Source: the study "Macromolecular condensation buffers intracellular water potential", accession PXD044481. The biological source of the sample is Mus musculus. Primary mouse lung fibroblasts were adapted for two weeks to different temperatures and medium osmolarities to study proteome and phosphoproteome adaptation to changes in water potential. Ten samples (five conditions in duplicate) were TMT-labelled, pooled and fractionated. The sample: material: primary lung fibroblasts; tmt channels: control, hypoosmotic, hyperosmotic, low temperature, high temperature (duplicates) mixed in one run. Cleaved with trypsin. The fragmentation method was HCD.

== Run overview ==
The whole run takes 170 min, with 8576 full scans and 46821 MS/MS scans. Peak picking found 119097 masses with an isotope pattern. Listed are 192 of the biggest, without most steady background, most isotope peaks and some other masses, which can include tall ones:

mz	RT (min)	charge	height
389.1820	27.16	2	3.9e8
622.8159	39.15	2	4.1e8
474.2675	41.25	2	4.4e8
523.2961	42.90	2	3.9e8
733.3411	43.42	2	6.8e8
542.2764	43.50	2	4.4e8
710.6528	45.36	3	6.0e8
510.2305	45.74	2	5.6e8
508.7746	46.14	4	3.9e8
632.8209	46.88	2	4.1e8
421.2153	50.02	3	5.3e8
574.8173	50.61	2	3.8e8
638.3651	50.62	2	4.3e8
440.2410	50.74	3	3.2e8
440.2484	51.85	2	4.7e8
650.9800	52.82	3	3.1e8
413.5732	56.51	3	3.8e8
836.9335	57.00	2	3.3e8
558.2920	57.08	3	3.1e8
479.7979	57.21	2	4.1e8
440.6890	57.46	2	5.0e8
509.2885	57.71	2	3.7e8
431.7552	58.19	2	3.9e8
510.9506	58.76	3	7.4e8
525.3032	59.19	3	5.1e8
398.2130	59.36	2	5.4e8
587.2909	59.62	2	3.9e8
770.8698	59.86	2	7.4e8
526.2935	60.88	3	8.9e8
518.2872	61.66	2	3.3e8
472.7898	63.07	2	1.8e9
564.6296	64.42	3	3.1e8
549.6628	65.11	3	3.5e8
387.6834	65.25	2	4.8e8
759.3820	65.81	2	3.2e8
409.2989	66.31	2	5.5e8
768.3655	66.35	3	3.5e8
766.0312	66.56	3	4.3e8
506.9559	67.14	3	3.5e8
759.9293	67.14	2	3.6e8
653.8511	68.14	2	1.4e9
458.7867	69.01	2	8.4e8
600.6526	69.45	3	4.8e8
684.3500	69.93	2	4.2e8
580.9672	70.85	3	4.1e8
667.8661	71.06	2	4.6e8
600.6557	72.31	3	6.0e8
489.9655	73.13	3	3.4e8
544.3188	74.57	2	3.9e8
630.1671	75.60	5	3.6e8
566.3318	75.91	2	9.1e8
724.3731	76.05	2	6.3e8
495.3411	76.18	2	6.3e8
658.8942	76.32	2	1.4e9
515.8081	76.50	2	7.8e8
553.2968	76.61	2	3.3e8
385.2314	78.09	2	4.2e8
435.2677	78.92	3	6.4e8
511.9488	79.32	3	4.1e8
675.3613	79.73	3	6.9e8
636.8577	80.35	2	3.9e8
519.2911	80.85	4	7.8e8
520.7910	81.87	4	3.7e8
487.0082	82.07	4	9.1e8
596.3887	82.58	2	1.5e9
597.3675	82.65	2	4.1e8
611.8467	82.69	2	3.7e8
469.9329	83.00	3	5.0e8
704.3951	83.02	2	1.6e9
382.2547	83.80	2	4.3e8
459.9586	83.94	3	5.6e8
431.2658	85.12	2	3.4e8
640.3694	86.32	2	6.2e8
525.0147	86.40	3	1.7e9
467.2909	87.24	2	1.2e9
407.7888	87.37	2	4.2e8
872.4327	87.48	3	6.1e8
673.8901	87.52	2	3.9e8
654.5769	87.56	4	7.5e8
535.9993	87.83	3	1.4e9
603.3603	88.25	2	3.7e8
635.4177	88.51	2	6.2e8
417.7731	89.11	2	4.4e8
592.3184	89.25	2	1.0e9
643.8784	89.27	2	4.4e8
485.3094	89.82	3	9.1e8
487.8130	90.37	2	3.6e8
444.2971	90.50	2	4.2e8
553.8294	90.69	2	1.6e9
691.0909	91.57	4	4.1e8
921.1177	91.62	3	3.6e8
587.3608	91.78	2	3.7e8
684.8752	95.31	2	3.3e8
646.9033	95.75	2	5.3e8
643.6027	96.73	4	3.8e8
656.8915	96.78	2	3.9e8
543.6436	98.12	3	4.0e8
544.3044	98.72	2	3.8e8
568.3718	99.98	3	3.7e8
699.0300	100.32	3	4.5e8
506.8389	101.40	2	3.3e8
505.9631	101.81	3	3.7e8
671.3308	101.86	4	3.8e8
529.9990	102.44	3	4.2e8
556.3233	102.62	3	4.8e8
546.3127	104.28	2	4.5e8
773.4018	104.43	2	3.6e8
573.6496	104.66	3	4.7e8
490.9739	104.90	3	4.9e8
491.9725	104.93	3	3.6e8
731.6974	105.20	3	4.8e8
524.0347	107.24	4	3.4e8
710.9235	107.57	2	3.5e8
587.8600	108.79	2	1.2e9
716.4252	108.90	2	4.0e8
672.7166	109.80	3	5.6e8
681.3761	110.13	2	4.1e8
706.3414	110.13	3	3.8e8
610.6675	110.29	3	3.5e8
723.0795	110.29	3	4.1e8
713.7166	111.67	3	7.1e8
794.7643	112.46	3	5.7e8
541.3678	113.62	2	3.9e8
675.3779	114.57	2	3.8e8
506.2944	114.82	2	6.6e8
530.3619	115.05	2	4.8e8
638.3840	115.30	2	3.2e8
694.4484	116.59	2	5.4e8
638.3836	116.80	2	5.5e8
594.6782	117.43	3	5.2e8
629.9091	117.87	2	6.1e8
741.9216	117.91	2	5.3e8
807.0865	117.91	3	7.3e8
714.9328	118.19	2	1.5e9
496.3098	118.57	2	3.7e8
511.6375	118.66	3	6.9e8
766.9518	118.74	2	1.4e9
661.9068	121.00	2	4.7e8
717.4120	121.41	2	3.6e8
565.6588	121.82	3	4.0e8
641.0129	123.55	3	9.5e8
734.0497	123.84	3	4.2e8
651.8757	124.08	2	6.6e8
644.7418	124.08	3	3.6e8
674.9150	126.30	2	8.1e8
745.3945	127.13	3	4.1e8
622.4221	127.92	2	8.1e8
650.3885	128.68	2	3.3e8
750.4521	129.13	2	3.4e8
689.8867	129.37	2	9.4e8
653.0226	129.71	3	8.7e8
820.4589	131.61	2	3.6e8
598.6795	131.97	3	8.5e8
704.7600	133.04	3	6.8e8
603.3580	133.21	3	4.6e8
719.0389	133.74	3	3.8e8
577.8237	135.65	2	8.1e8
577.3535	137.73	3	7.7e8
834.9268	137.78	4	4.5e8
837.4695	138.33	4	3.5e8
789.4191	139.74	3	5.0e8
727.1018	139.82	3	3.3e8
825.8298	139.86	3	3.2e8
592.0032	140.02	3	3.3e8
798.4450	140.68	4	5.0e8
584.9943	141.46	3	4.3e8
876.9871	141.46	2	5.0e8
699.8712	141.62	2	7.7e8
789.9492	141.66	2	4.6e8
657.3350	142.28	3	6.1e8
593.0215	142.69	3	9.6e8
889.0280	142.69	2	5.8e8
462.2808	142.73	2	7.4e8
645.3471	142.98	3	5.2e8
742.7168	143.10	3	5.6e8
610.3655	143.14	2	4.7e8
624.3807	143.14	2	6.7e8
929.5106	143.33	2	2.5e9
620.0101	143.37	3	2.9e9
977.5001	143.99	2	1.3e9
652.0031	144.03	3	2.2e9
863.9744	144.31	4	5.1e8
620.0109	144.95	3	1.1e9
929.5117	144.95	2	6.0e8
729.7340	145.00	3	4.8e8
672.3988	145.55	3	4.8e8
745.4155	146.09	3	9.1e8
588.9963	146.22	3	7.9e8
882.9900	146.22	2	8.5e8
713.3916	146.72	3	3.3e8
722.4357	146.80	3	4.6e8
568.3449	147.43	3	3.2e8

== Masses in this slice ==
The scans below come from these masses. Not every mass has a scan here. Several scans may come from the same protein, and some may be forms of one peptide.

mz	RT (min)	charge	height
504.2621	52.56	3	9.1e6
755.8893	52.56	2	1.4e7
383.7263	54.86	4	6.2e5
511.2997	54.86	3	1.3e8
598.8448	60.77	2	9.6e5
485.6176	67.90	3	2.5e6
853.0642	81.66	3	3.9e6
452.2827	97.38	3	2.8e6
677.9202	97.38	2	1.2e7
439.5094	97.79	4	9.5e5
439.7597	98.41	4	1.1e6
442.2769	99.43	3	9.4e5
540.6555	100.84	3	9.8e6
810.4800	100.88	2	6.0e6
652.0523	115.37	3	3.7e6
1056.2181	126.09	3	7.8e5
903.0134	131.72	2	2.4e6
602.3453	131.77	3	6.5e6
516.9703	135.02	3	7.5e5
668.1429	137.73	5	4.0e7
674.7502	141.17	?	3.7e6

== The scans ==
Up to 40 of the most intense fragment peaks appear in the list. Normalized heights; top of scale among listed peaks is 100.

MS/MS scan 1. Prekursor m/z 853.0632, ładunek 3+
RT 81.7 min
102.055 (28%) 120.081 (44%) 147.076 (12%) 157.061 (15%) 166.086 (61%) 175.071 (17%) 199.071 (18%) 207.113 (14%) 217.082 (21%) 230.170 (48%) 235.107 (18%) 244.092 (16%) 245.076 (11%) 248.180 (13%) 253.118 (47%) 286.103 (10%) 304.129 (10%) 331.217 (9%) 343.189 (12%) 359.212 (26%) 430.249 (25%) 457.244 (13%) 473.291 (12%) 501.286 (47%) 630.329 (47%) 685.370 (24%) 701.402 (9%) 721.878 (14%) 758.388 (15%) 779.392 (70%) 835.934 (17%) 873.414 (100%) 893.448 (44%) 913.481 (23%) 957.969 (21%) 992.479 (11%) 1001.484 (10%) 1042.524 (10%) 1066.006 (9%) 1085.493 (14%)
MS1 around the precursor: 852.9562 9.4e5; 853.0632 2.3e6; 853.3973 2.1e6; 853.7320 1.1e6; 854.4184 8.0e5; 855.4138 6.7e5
Explained peaks: y1+ = 166.086, y2+ = 253.118, b1+ = 359.212, b2+ = 430.249, b3+ = 501.286, b4+ = 630.329, b5+ = 758.388, b6+ = 873.414, b8+ = 1085.493, b9++ = 721.878, b10++ = 779.392, b11++ = 835.934, b12++ = 893.448, b13++ = 957.969, b14++ = 1001.484, b15++ = 1066.006, y2-H2O+ = 235.107, b14-H2O++ = 992.479, a1+ = 331.217, a3+ = 473.291, internal SS-CO = 147.076, internal SS-H2O = 157.061, internal SS = 175.071, internal ES-H2O = 199.071, internal ES = 217.082, internal QD = 244.092, internal DE = 245.076, internal DPDK(tmt) = 685.370, internal DK(tmt)DI = 701.402, internal PDK(tmt)DID = 913.481, immonium E = 102.055, immonium F = 120.081, intact tag = 230.170
Likeliest peptide: (tmt)-EAAEQDPDK(tmt)DIDESESSSF
Certainty: confident
Also possible: -
Protein: Crooked neck-like protein 1 (Crnkl1, P63154)

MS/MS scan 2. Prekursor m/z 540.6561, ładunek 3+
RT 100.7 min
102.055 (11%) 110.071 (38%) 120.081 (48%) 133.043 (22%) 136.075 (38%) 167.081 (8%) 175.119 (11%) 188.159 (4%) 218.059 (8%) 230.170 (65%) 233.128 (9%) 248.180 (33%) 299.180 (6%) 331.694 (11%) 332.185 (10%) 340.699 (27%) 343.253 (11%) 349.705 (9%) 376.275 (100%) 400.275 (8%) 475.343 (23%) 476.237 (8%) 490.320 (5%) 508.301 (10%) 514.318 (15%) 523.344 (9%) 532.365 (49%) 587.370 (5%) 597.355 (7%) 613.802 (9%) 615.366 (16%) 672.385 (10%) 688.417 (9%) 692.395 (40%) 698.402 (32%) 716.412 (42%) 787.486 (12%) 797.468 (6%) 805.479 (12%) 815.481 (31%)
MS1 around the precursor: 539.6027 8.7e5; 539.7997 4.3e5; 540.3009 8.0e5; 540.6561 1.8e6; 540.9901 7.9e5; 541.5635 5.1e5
Explained peaks: y1+ = 376.275, y2+ = 475.343, y3+ = 532.365, y4+ = 692.395, y5+ = 805.479, b1+ = 343.253, b2+ = 400.275, b3+ = 514.318, b4+ = 615.366, b5+ = 716.412, b6+ = 815.481, b4-H2O+ = 597.355, b5-H2O+ = 698.402, b6-H2O+ = 797.468, a4+ = 587.370, a5+ = 688.417, a6+ = 787.486, internal C(cam)G = 218.059, immonium C(cam) = 133.043, intact tag = 230.170
Likeliest peptide: (tmt)-LGNTTVIC(cam)GVK(tmt)
Certainty: confident
Also possible: -
Protein: Exosome complex component RRP43 (Exosc8, Q9D753)

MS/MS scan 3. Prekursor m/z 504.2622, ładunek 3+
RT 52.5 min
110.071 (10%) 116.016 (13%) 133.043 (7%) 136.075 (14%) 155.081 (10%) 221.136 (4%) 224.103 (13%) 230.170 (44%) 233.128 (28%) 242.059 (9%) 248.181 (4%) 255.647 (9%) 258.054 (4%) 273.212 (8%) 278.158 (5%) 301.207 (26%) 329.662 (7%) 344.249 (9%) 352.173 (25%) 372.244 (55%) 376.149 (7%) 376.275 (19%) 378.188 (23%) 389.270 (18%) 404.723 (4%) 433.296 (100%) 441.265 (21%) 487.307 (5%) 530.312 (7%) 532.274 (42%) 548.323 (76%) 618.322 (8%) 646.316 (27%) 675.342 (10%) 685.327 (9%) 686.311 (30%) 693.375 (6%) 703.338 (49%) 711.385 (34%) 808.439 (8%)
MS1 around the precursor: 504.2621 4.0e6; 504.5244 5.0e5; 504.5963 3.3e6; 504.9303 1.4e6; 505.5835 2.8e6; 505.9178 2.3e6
Explained peaks: y1+ = 376.275, y2+ = 433.296, y3+ = 548.323, y4+ = 711.385, y5+ = 808.439, y5++ = 404.723, b1+ = 301.207, b2+ = 372.244, b3+ = 532.274, b4+ = 646.316, b5+ = 703.338, y3-H2O+ = 530.312, y4-H2O+ = 693.375, b5-H2O+ = 685.327, b5-NH3+ = 686.311, a1+ = 273.212, a2+ = 344.249, a4+ = 618.322, a5+ = 675.342, internal GP = 155.081, internal PYD = 376.149, immonium C(cam) = 133.043, immonium Y = 136.075, intact tag = 230.170
Likeliest peptide: (tmt)-AAC(cam)NGPYDGK(tmt)
Certainty: confident
Also possible: -
Protein: Glyoxalase domain-containing protein 4 (Glod4, Q9CPV4)

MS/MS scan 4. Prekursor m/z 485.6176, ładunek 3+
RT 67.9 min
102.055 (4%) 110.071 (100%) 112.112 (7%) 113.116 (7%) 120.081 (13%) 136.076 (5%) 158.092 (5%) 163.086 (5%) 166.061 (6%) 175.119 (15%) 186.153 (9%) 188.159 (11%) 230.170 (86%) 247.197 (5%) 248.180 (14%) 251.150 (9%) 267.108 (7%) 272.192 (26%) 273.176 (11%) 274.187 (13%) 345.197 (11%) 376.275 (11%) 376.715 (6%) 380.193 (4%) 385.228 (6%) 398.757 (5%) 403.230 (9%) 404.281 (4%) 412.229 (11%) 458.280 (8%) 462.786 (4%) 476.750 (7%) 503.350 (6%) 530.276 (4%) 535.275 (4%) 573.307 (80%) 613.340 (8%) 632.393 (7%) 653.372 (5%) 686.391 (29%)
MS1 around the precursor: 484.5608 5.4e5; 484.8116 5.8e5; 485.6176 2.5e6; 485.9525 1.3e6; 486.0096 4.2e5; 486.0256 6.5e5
Explained peaks: y1+ = 175.119, y5+ = 632.393, b5++ = 376.715, b6++ = 412.229, y1-NH3+ = 158.092, y4-H2O+ = 458.280, y6-NH3+ = 686.391, b6-H2O++ = 403.230, immonium H = 110.071, intact tag = 230.170
Likeliest peptide: (tmt)-INGTHARLSTR
Certainty: unlikely
Also possible: -
Protein: Cadherin-17 (Cdh17, Q9R100), if the peptide is right

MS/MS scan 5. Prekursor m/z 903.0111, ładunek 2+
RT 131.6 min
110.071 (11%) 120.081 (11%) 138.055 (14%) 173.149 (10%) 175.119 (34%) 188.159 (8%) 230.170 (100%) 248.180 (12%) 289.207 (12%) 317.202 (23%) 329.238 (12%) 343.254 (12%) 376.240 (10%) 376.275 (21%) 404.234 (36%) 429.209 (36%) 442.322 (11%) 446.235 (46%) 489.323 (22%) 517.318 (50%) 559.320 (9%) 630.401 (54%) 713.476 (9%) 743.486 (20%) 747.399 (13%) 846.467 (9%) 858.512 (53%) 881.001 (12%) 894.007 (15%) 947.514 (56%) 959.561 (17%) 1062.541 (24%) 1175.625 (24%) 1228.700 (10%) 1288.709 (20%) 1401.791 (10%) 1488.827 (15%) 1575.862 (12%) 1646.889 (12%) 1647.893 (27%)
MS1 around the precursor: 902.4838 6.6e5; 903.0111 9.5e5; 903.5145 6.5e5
Explained peaks: y1+ = 175.119, y4+ = 446.235, y5+ = 559.320, y7+ = 747.399, y8+ = 846.467, y9+ = 947.514, y10+ = 1062.541, y11+ = 1175.625, y12+ = 1288.709, y13+ = 1401.791, y14+ = 1488.827, b1+ = 317.202, b2+ = 404.234, b3+ = 517.318, b4+ = 630.401, b5+ = 743.486, b6+ = 858.512, b7+ = 959.561, y4-NH3+ = 429.209, b10-H2O+ = 1228.700, a1+ = 289.207, a2+ = 376.240, a3+ = 489.323, precursor-H2O++ = 894.007, intact tag = 230.170
Likeliest peptide: (tmt)-SSLLLDTVTSIPSSR
Certainty: confident
Also possible: -
Protein: Microtubule-associated protein 1A (Map1a, Q9QYR6)

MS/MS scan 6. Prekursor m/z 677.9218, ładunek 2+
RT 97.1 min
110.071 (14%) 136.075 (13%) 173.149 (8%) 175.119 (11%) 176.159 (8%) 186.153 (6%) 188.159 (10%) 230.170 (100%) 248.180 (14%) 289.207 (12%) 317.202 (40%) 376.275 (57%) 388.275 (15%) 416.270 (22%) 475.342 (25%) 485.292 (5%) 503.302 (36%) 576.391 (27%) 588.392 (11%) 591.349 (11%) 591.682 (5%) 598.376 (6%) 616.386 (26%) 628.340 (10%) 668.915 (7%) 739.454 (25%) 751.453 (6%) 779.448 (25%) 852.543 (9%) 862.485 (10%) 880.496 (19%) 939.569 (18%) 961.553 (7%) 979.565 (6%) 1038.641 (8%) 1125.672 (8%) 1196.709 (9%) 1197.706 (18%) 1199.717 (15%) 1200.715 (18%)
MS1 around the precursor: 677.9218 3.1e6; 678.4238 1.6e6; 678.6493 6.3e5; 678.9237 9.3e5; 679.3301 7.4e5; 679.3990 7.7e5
Explained peaks: y1+ = 376.275, y2+ = 475.342, y3+ = 576.391, y4+ = 739.454, y5+ = 852.543, y6+ = 939.569, y7+ = 1038.641, b1+ = 317.202, b2+ = 416.270, b3+ = 503.302, b4+ = 616.386, b5+ = 779.448, b6+ = 880.496, b7+ = 979.565, b3-H2O+ = 485.292, b4-H2O+ = 598.376, b6-H2O+ = 862.485, b7-H2O+ = 961.553, a1+ = 289.207, a2+ = 388.275, a4+ = 588.392, a5+ = 751.453, precursor-H2O++ = 668.915, immonium Y = 136.075, intact tag = 230.170
Likeliest peptide: (tmt)-SVSLYTVK(tmt)
Certainty: confident
Also possible: -
Protein: Neurolysin, mitochondrial (Nln, Q91YP2)

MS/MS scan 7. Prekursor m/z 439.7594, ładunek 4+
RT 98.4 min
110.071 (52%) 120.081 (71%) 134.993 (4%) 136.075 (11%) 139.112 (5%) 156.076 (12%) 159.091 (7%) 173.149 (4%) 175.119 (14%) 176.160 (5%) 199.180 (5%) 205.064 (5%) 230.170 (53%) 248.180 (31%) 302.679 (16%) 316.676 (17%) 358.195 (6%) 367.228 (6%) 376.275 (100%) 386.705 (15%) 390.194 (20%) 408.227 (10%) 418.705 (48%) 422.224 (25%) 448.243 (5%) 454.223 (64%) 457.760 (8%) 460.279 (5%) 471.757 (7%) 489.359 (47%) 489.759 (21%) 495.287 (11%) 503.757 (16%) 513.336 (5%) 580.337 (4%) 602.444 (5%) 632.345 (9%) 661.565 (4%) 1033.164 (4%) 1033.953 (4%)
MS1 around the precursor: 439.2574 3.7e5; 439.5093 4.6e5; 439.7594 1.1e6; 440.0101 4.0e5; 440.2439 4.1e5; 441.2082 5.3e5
Explained peaks: y1+ = 376.275, y2+ = 489.359, y3+ = 602.444, b1+ = 367.228, b2+ = 495.287, b3+ = 632.345, b3++ = 316.676, b4++ = 390.194, b5++ = 418.705, b6++ = 454.223, b7++ = 503.757, internal M(ox)G = 205.064, immonium H = 110.071, immonium F = 120.081, intact tag = 230.170
Likeliest peptide: (tmt)-HQHM(ox)GAVFLLK(tmt) with an M+1 precursor
Certainty: confident
Also possible: -
Protein: Integrin alpha-3 (Itga3, Q62470)

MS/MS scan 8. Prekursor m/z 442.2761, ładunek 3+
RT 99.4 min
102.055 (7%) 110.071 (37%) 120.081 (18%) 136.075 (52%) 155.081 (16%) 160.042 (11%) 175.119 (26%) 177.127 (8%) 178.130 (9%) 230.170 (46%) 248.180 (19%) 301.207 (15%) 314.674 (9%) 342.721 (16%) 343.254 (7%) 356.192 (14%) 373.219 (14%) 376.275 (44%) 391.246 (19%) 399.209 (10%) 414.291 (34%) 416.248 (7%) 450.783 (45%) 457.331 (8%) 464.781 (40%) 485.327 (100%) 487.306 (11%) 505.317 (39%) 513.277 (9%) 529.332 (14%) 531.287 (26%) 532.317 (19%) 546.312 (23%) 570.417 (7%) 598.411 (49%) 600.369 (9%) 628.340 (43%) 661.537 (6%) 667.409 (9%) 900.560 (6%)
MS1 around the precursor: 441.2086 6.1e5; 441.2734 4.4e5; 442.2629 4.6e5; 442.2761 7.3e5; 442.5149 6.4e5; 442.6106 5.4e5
Explained peaks: y1+ = 175.119, y3+ = 373.219, y5+ = 531.287, y6+ = 628.340, y6++ = 314.674, b1+ = 301.207, b2+ = 414.291, b3+ = 485.327, b4+ = 598.411, y3-NH3+ = 356.192, y5-H2O+ = 513.277, a3+ = 457.331, a4+ = 570.417, intact tag = 230.170
Likeliest peptide: (tmt)-ALALVPGTPTR
Certainty: confident
Also possible: -
Protein: Microtubule-associated protein 1A (Map1a, Q9QYR6)

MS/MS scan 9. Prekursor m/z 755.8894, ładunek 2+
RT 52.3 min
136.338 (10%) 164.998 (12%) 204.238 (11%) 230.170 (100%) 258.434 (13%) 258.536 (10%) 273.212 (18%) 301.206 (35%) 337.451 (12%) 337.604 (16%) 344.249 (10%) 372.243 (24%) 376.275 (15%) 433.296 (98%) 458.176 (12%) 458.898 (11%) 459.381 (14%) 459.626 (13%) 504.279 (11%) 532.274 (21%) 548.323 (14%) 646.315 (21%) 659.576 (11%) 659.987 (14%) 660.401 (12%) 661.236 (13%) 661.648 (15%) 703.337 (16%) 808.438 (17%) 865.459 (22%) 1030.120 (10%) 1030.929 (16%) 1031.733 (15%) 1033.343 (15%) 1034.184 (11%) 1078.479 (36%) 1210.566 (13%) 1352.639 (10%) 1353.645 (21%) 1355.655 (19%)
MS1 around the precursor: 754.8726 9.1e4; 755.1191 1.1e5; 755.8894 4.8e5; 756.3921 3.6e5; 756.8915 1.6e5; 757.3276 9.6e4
The same neutral mass as scan 3, at another charge and at about the same time. Shared peaks include scan 3's b2+, b3+, b4+, b5+, y1+, y2+, y3+ and y5+.
Explained peaks: y1+ = 376.275, y2+ = 433.296, y3+ = 548.323, y5+ = 808.438, y6+ = 865.459, y9+ = 1210.566, b1+ = 301.206, b2+ = 372.243, b3+ = 532.274, b4+ = 646.315, b5+ = 703.337, b8+ = 1078.479, a1+ = 273.212, a2+ = 344.249, a3+ = 504.279, intact tag = 230.170
Likeliest peptide: (tmt)-AAC(cam)NGPYDGK(tmt)
Certainty: confident
Also possible: -
Protein: Glyoxalase domain-containing protein 4 (Glod4, Q9CPV4)

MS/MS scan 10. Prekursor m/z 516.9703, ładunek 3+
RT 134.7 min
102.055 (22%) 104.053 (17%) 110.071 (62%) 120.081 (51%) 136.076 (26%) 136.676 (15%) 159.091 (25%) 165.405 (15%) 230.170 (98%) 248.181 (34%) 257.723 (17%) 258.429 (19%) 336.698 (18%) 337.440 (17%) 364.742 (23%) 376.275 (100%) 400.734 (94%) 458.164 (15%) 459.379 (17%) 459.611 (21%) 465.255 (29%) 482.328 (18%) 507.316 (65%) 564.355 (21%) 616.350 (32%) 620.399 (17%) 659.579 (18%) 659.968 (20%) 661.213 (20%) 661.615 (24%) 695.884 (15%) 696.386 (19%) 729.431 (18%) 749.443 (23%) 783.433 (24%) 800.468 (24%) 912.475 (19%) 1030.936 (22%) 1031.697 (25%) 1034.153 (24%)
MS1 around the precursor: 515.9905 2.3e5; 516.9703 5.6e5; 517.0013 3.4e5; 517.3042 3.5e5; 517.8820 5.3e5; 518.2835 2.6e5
Explained peaks: y1+ = 376.275, y2+ = 507.316, y3+ = 620.399, y4+ = 749.443, b4+ = 800.468, b4++ = 400.734, b5++ = 465.255, b2-NH3+ = 482.328, b4-NH3+ = 783.433, b5-NH3+ = 912.475, immonium E = 102.055, immonium M = 104.053, immonium W = 159.091, intact tag = 230.170
Likeliest peptide: (tmt)-RLWDELMK(tmt)
Certainty: probable
Also possible: -
Protein: Leucine-rich repeat-containing protein 41 (Lrrc41, Q8K1C9)

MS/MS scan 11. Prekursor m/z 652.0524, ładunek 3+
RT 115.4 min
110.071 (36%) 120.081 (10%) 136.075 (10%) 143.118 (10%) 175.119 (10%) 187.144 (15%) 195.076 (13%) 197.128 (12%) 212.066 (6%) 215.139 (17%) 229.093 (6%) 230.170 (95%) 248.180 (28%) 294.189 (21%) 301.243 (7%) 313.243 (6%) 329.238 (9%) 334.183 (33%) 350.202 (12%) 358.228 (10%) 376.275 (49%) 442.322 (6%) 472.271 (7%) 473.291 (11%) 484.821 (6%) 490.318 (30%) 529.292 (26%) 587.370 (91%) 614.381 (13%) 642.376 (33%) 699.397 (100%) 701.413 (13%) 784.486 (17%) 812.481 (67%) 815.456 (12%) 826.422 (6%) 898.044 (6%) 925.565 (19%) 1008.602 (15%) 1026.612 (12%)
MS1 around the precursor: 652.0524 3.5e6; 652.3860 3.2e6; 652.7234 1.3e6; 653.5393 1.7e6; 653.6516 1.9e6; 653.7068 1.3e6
Explained peaks: y1+ = 376.275, y2+ = 490.318, y3+ = 587.370, y3++ = 294.189, y4+ = 701.413, y5+ = 815.456, b1+ = 358.228, b2+ = 472.271, b3+ = 529.292, b4+ = 642.376, b5+ = 699.397, b6+ = 812.481, b7+ = 925.565, b8+ = 1026.612, y2-NH3+ = 473.291, b8-H2O+ = 1008.602, a4+ = 614.381, a6+ = 784.486, internal LT-CO = 187.144, internal LT-H2O = 197.128, internal LT = 215.139, internal NN = 229.093, intact tag = 230.170
Likeliest peptide: (tmt)-QNGIGILTLNNPNK(tmt)
Certainty: confident
Also possible: -
Protein: Ethylmalonyl-CoA decarboxylase (Echdc1, Q9D9V3)

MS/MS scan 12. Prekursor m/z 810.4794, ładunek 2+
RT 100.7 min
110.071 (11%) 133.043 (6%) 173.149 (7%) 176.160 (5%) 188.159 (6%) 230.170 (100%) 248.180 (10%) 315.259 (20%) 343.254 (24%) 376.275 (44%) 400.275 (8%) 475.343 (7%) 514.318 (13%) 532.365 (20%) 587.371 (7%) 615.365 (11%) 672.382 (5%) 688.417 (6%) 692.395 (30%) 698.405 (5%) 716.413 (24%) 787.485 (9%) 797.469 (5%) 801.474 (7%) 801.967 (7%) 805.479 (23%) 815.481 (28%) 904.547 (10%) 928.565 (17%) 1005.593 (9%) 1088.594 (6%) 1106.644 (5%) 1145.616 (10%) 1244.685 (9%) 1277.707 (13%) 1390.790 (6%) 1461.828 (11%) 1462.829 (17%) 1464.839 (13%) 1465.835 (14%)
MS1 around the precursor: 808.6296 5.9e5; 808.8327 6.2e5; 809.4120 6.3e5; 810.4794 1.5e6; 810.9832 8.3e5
The same neutral mass as scan 2, in a different charge state and at about the same time. The peaks in common include that scan's b4+, b5+, b6+, y1+, y2+, y3+, y4+ and y5+.
Explained peaks: y1+ = 376.275, y2+ = 475.343, y3+ = 532.365, y4+ = 692.395, y5+ = 805.479, y6+ = 904.547, y7+ = 1005.593, y8+ = 1106.644, y10+ = 1277.707, b1+ = 343.254, b2+ = 400.275, b3+ = 514.318, b4+ = 615.365, b5+ = 716.413, b6+ = 815.481, b7+ = 928.565, b8+ = 1088.594, b9+ = 1145.616, b10+ = 1244.685, b5-H2O+ = 698.405, b6-H2O+ = 797.469, a1+ = 315.259, a4+ = 587.371, a5+ = 688.417, a6+ = 787.485, precursor-H2O++ = 801.474, precursor-NH3++ = 801.967, immonium C(cam) = 133.043, intact tag = 230.170
Likeliest peptide: (tmt)-LGNTTVIC(cam)GVK(tmt)
Certainty: confident
Also possible: -
Protein: Exosome complex component RRP43 (Exosc8, Q9D753)

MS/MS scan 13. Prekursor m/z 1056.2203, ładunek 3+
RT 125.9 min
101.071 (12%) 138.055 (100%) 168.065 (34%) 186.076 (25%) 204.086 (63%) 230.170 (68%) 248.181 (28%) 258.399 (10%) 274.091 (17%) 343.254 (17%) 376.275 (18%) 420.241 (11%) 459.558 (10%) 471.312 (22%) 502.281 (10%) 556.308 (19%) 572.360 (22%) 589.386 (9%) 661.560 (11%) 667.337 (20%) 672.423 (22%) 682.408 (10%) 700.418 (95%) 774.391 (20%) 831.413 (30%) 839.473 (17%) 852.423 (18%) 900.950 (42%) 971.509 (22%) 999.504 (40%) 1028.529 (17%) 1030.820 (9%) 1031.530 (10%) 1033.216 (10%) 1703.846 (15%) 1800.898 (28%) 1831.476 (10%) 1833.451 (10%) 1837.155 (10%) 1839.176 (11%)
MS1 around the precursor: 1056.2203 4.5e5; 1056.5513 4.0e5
Explained peaks: y1+ = 376.275, y4+ = 839.473, y4++ = 420.241, y12+ = 1703.846, y12++ = 852.423, y13+ = 1800.898, y13++ = 900.950, b1+ = 343.254, b2+ = 471.312, b3+ = 572.360, b4+ = 700.418, b4-H2O+ = 682.408, a4+ = 672.423, immonium Q = 101.071, intact tag = 230.170
Likeliest peptide: (tmt)-LQTQPPSLSGQPPMYSGTLDC(cam)FRK(tmt)
Certainty: probable
Also possible: -
Protein: Mitochondrial carnitine/acylcarnitine carrier protein (Slc25a20, Q9Z2Z6)

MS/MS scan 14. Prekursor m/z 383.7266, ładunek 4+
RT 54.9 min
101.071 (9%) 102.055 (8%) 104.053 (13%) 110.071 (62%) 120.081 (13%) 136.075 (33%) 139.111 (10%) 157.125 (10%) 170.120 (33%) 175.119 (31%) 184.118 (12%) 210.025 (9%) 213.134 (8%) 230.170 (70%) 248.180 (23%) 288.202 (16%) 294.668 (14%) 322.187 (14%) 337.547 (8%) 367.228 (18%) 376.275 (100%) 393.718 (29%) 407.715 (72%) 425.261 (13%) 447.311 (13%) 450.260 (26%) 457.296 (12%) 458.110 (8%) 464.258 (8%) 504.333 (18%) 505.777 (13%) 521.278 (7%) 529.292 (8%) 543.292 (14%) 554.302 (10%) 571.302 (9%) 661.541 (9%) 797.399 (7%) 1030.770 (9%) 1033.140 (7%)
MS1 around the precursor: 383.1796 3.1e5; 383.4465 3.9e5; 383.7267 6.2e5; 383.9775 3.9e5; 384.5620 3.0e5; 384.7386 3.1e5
Explained peaks: y1+ = 376.275, y2+ = 447.311, y3+ = 504.333, b3++ = 294.668, b5++ = 407.715, b6++ = 464.258, b8++ = 543.292, b3-NH3+ = 571.302, b5-NH3+ = 797.399, b7-H2O++ = 505.777, immonium E = 102.055, intact tag = 230.170
Likeliest peptide: (tmt)-SDRPELTGAK(tmt)
Certainty: confident
Also possible: -
Protein: Electron transfer flavoprotein subunit alpha, mitochondrial (Etfa, Q99LC5)

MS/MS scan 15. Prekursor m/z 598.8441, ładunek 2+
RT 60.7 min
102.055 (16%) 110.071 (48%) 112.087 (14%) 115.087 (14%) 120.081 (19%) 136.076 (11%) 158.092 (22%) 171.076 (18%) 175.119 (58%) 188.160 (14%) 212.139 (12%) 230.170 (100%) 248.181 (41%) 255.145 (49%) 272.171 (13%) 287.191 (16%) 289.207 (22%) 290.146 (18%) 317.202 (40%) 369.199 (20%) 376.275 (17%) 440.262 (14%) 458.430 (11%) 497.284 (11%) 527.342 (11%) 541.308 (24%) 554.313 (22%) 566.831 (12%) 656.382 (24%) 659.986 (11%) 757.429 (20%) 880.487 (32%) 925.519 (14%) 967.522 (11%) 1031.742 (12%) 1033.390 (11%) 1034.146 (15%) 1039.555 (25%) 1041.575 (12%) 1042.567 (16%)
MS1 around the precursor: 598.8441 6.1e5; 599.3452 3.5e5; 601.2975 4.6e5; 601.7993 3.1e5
Explained peaks: y1+ = 175.119, y2+ = 272.171, y4+ = 440.262, y5+ = 541.308, y8+ = 880.487, b1+ = 317.202, b3+ = 527.342, b4+ = 656.382, b5+ = 757.429, b7+ = 925.519, y1-NH3+ = 158.092, y2-NH3+ = 255.145, a1+ = 289.207, immonium E = 102.055, immonium R-NH3 = 112.087, intact tag = 230.170
Likeliest peptide: (tmt)-SPLETPAPR
Certainty: confident
Also possible: -
Protein: Protein TALPID3 (Talpid3, E9PV87)

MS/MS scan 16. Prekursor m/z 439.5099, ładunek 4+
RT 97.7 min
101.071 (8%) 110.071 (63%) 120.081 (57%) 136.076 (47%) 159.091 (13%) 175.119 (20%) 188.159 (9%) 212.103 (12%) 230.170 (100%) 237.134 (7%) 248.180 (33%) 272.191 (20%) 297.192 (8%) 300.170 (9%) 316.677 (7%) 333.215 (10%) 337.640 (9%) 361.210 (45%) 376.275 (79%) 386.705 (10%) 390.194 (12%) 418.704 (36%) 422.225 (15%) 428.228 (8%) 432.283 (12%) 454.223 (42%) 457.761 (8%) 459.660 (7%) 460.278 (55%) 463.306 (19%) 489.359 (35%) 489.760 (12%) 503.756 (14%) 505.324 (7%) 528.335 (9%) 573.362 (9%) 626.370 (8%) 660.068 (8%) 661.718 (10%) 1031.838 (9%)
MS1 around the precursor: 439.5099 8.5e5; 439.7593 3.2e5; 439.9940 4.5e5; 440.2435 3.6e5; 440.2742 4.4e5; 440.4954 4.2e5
Explained peaks: y1+ = 376.275, y2+ = 489.359, b3++ = 316.677, b4++ = 390.194, b5++ = 418.704, b6++ = 454.223, b7++ = 503.756, immonium Q = 101.071, immonium H = 110.071, immonium F = 120.081, intact tag = 230.170
Likeliest peptide: (tmt)-HQHM(ox)GAVFLLK(tmt)
Certainty: confident
Also possible: -
Protein: Integrin alpha-3 (Itga3, Q62470)

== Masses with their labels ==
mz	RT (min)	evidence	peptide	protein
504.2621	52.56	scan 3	(tmt)-AAC(cam)NGPYDGK(tmt)	Glod4
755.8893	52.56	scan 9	(tmt)-AAC(cam)NGPYDGK(tmt)	Glod4
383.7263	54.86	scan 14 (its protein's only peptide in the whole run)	(tmt)-SDRPELTGAK(tmt)	Etfa (rests on one peptide)
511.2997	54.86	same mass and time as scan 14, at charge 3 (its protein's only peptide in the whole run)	(tmt)-SDRPELTGAK(tmt)	Etfa (rests on one peptide)
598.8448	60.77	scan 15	(tmt)-SPLETPAPR	Talpid3
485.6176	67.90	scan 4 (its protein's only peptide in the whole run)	(tmt)-INGTHARLSTR (only a guess)	Cdh17, if the peptide is right (rests on one peptide)
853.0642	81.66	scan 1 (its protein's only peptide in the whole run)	(tmt)-EAAEQDPDK(tmt)DIDESESSSF	Crnkl1 (rests on one peptide)
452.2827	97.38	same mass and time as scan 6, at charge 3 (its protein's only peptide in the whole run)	(tmt)-SVSLYTVK(tmt)	Nln (rests on one peptide)
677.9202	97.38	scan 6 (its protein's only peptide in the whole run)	(tmt)-SVSLYTVK(tmt)	Nln (rests on one peptide)
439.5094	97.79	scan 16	(tmt)-HQHM(ox)GAVFLLK(tmt)	Itga3
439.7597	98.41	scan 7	(tmt)-HQHM(ox)GAVFLLK(tmt) with an M+1 precursor	Itga3
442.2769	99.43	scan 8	(tmt)-ALALVPGTPTR	Map1a
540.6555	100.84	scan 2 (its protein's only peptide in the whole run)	(tmt)-LGNTTVIC(cam)GVK(tmt)	Exosc8 (rests on one peptide)
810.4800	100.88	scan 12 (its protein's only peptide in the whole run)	(tmt)-LGNTTVIC(cam)GVK(tmt)	Exosc8 (rests on one peptide)
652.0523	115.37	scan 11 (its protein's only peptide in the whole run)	(tmt)-QNGIGILTLNNPNK(tmt)	Echdc1 (rests on one peptide)
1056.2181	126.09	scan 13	(tmt)-LQTQPPSLSGQPPMYSGTLDC(cam)FRK(tmt)	Slc25a20
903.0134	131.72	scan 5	(tmt)-SSLLLDTVTSIPSSR	Map1a
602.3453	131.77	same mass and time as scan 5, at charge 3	(tmt)-SSLLLDTVTSIPSSR	Map1a
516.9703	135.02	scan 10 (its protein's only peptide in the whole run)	(tmt)-RLWDELMK(tmt)	Lrrc41 (rests on one peptide)
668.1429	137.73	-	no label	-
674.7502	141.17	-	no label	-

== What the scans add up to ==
- Scans 5 and 8: 2 peptides of Microtubule-associated protein 1A (Map1a, Q9QYR6). These scans cover residues 864-878 and 2175-2185 of its 2776 residues.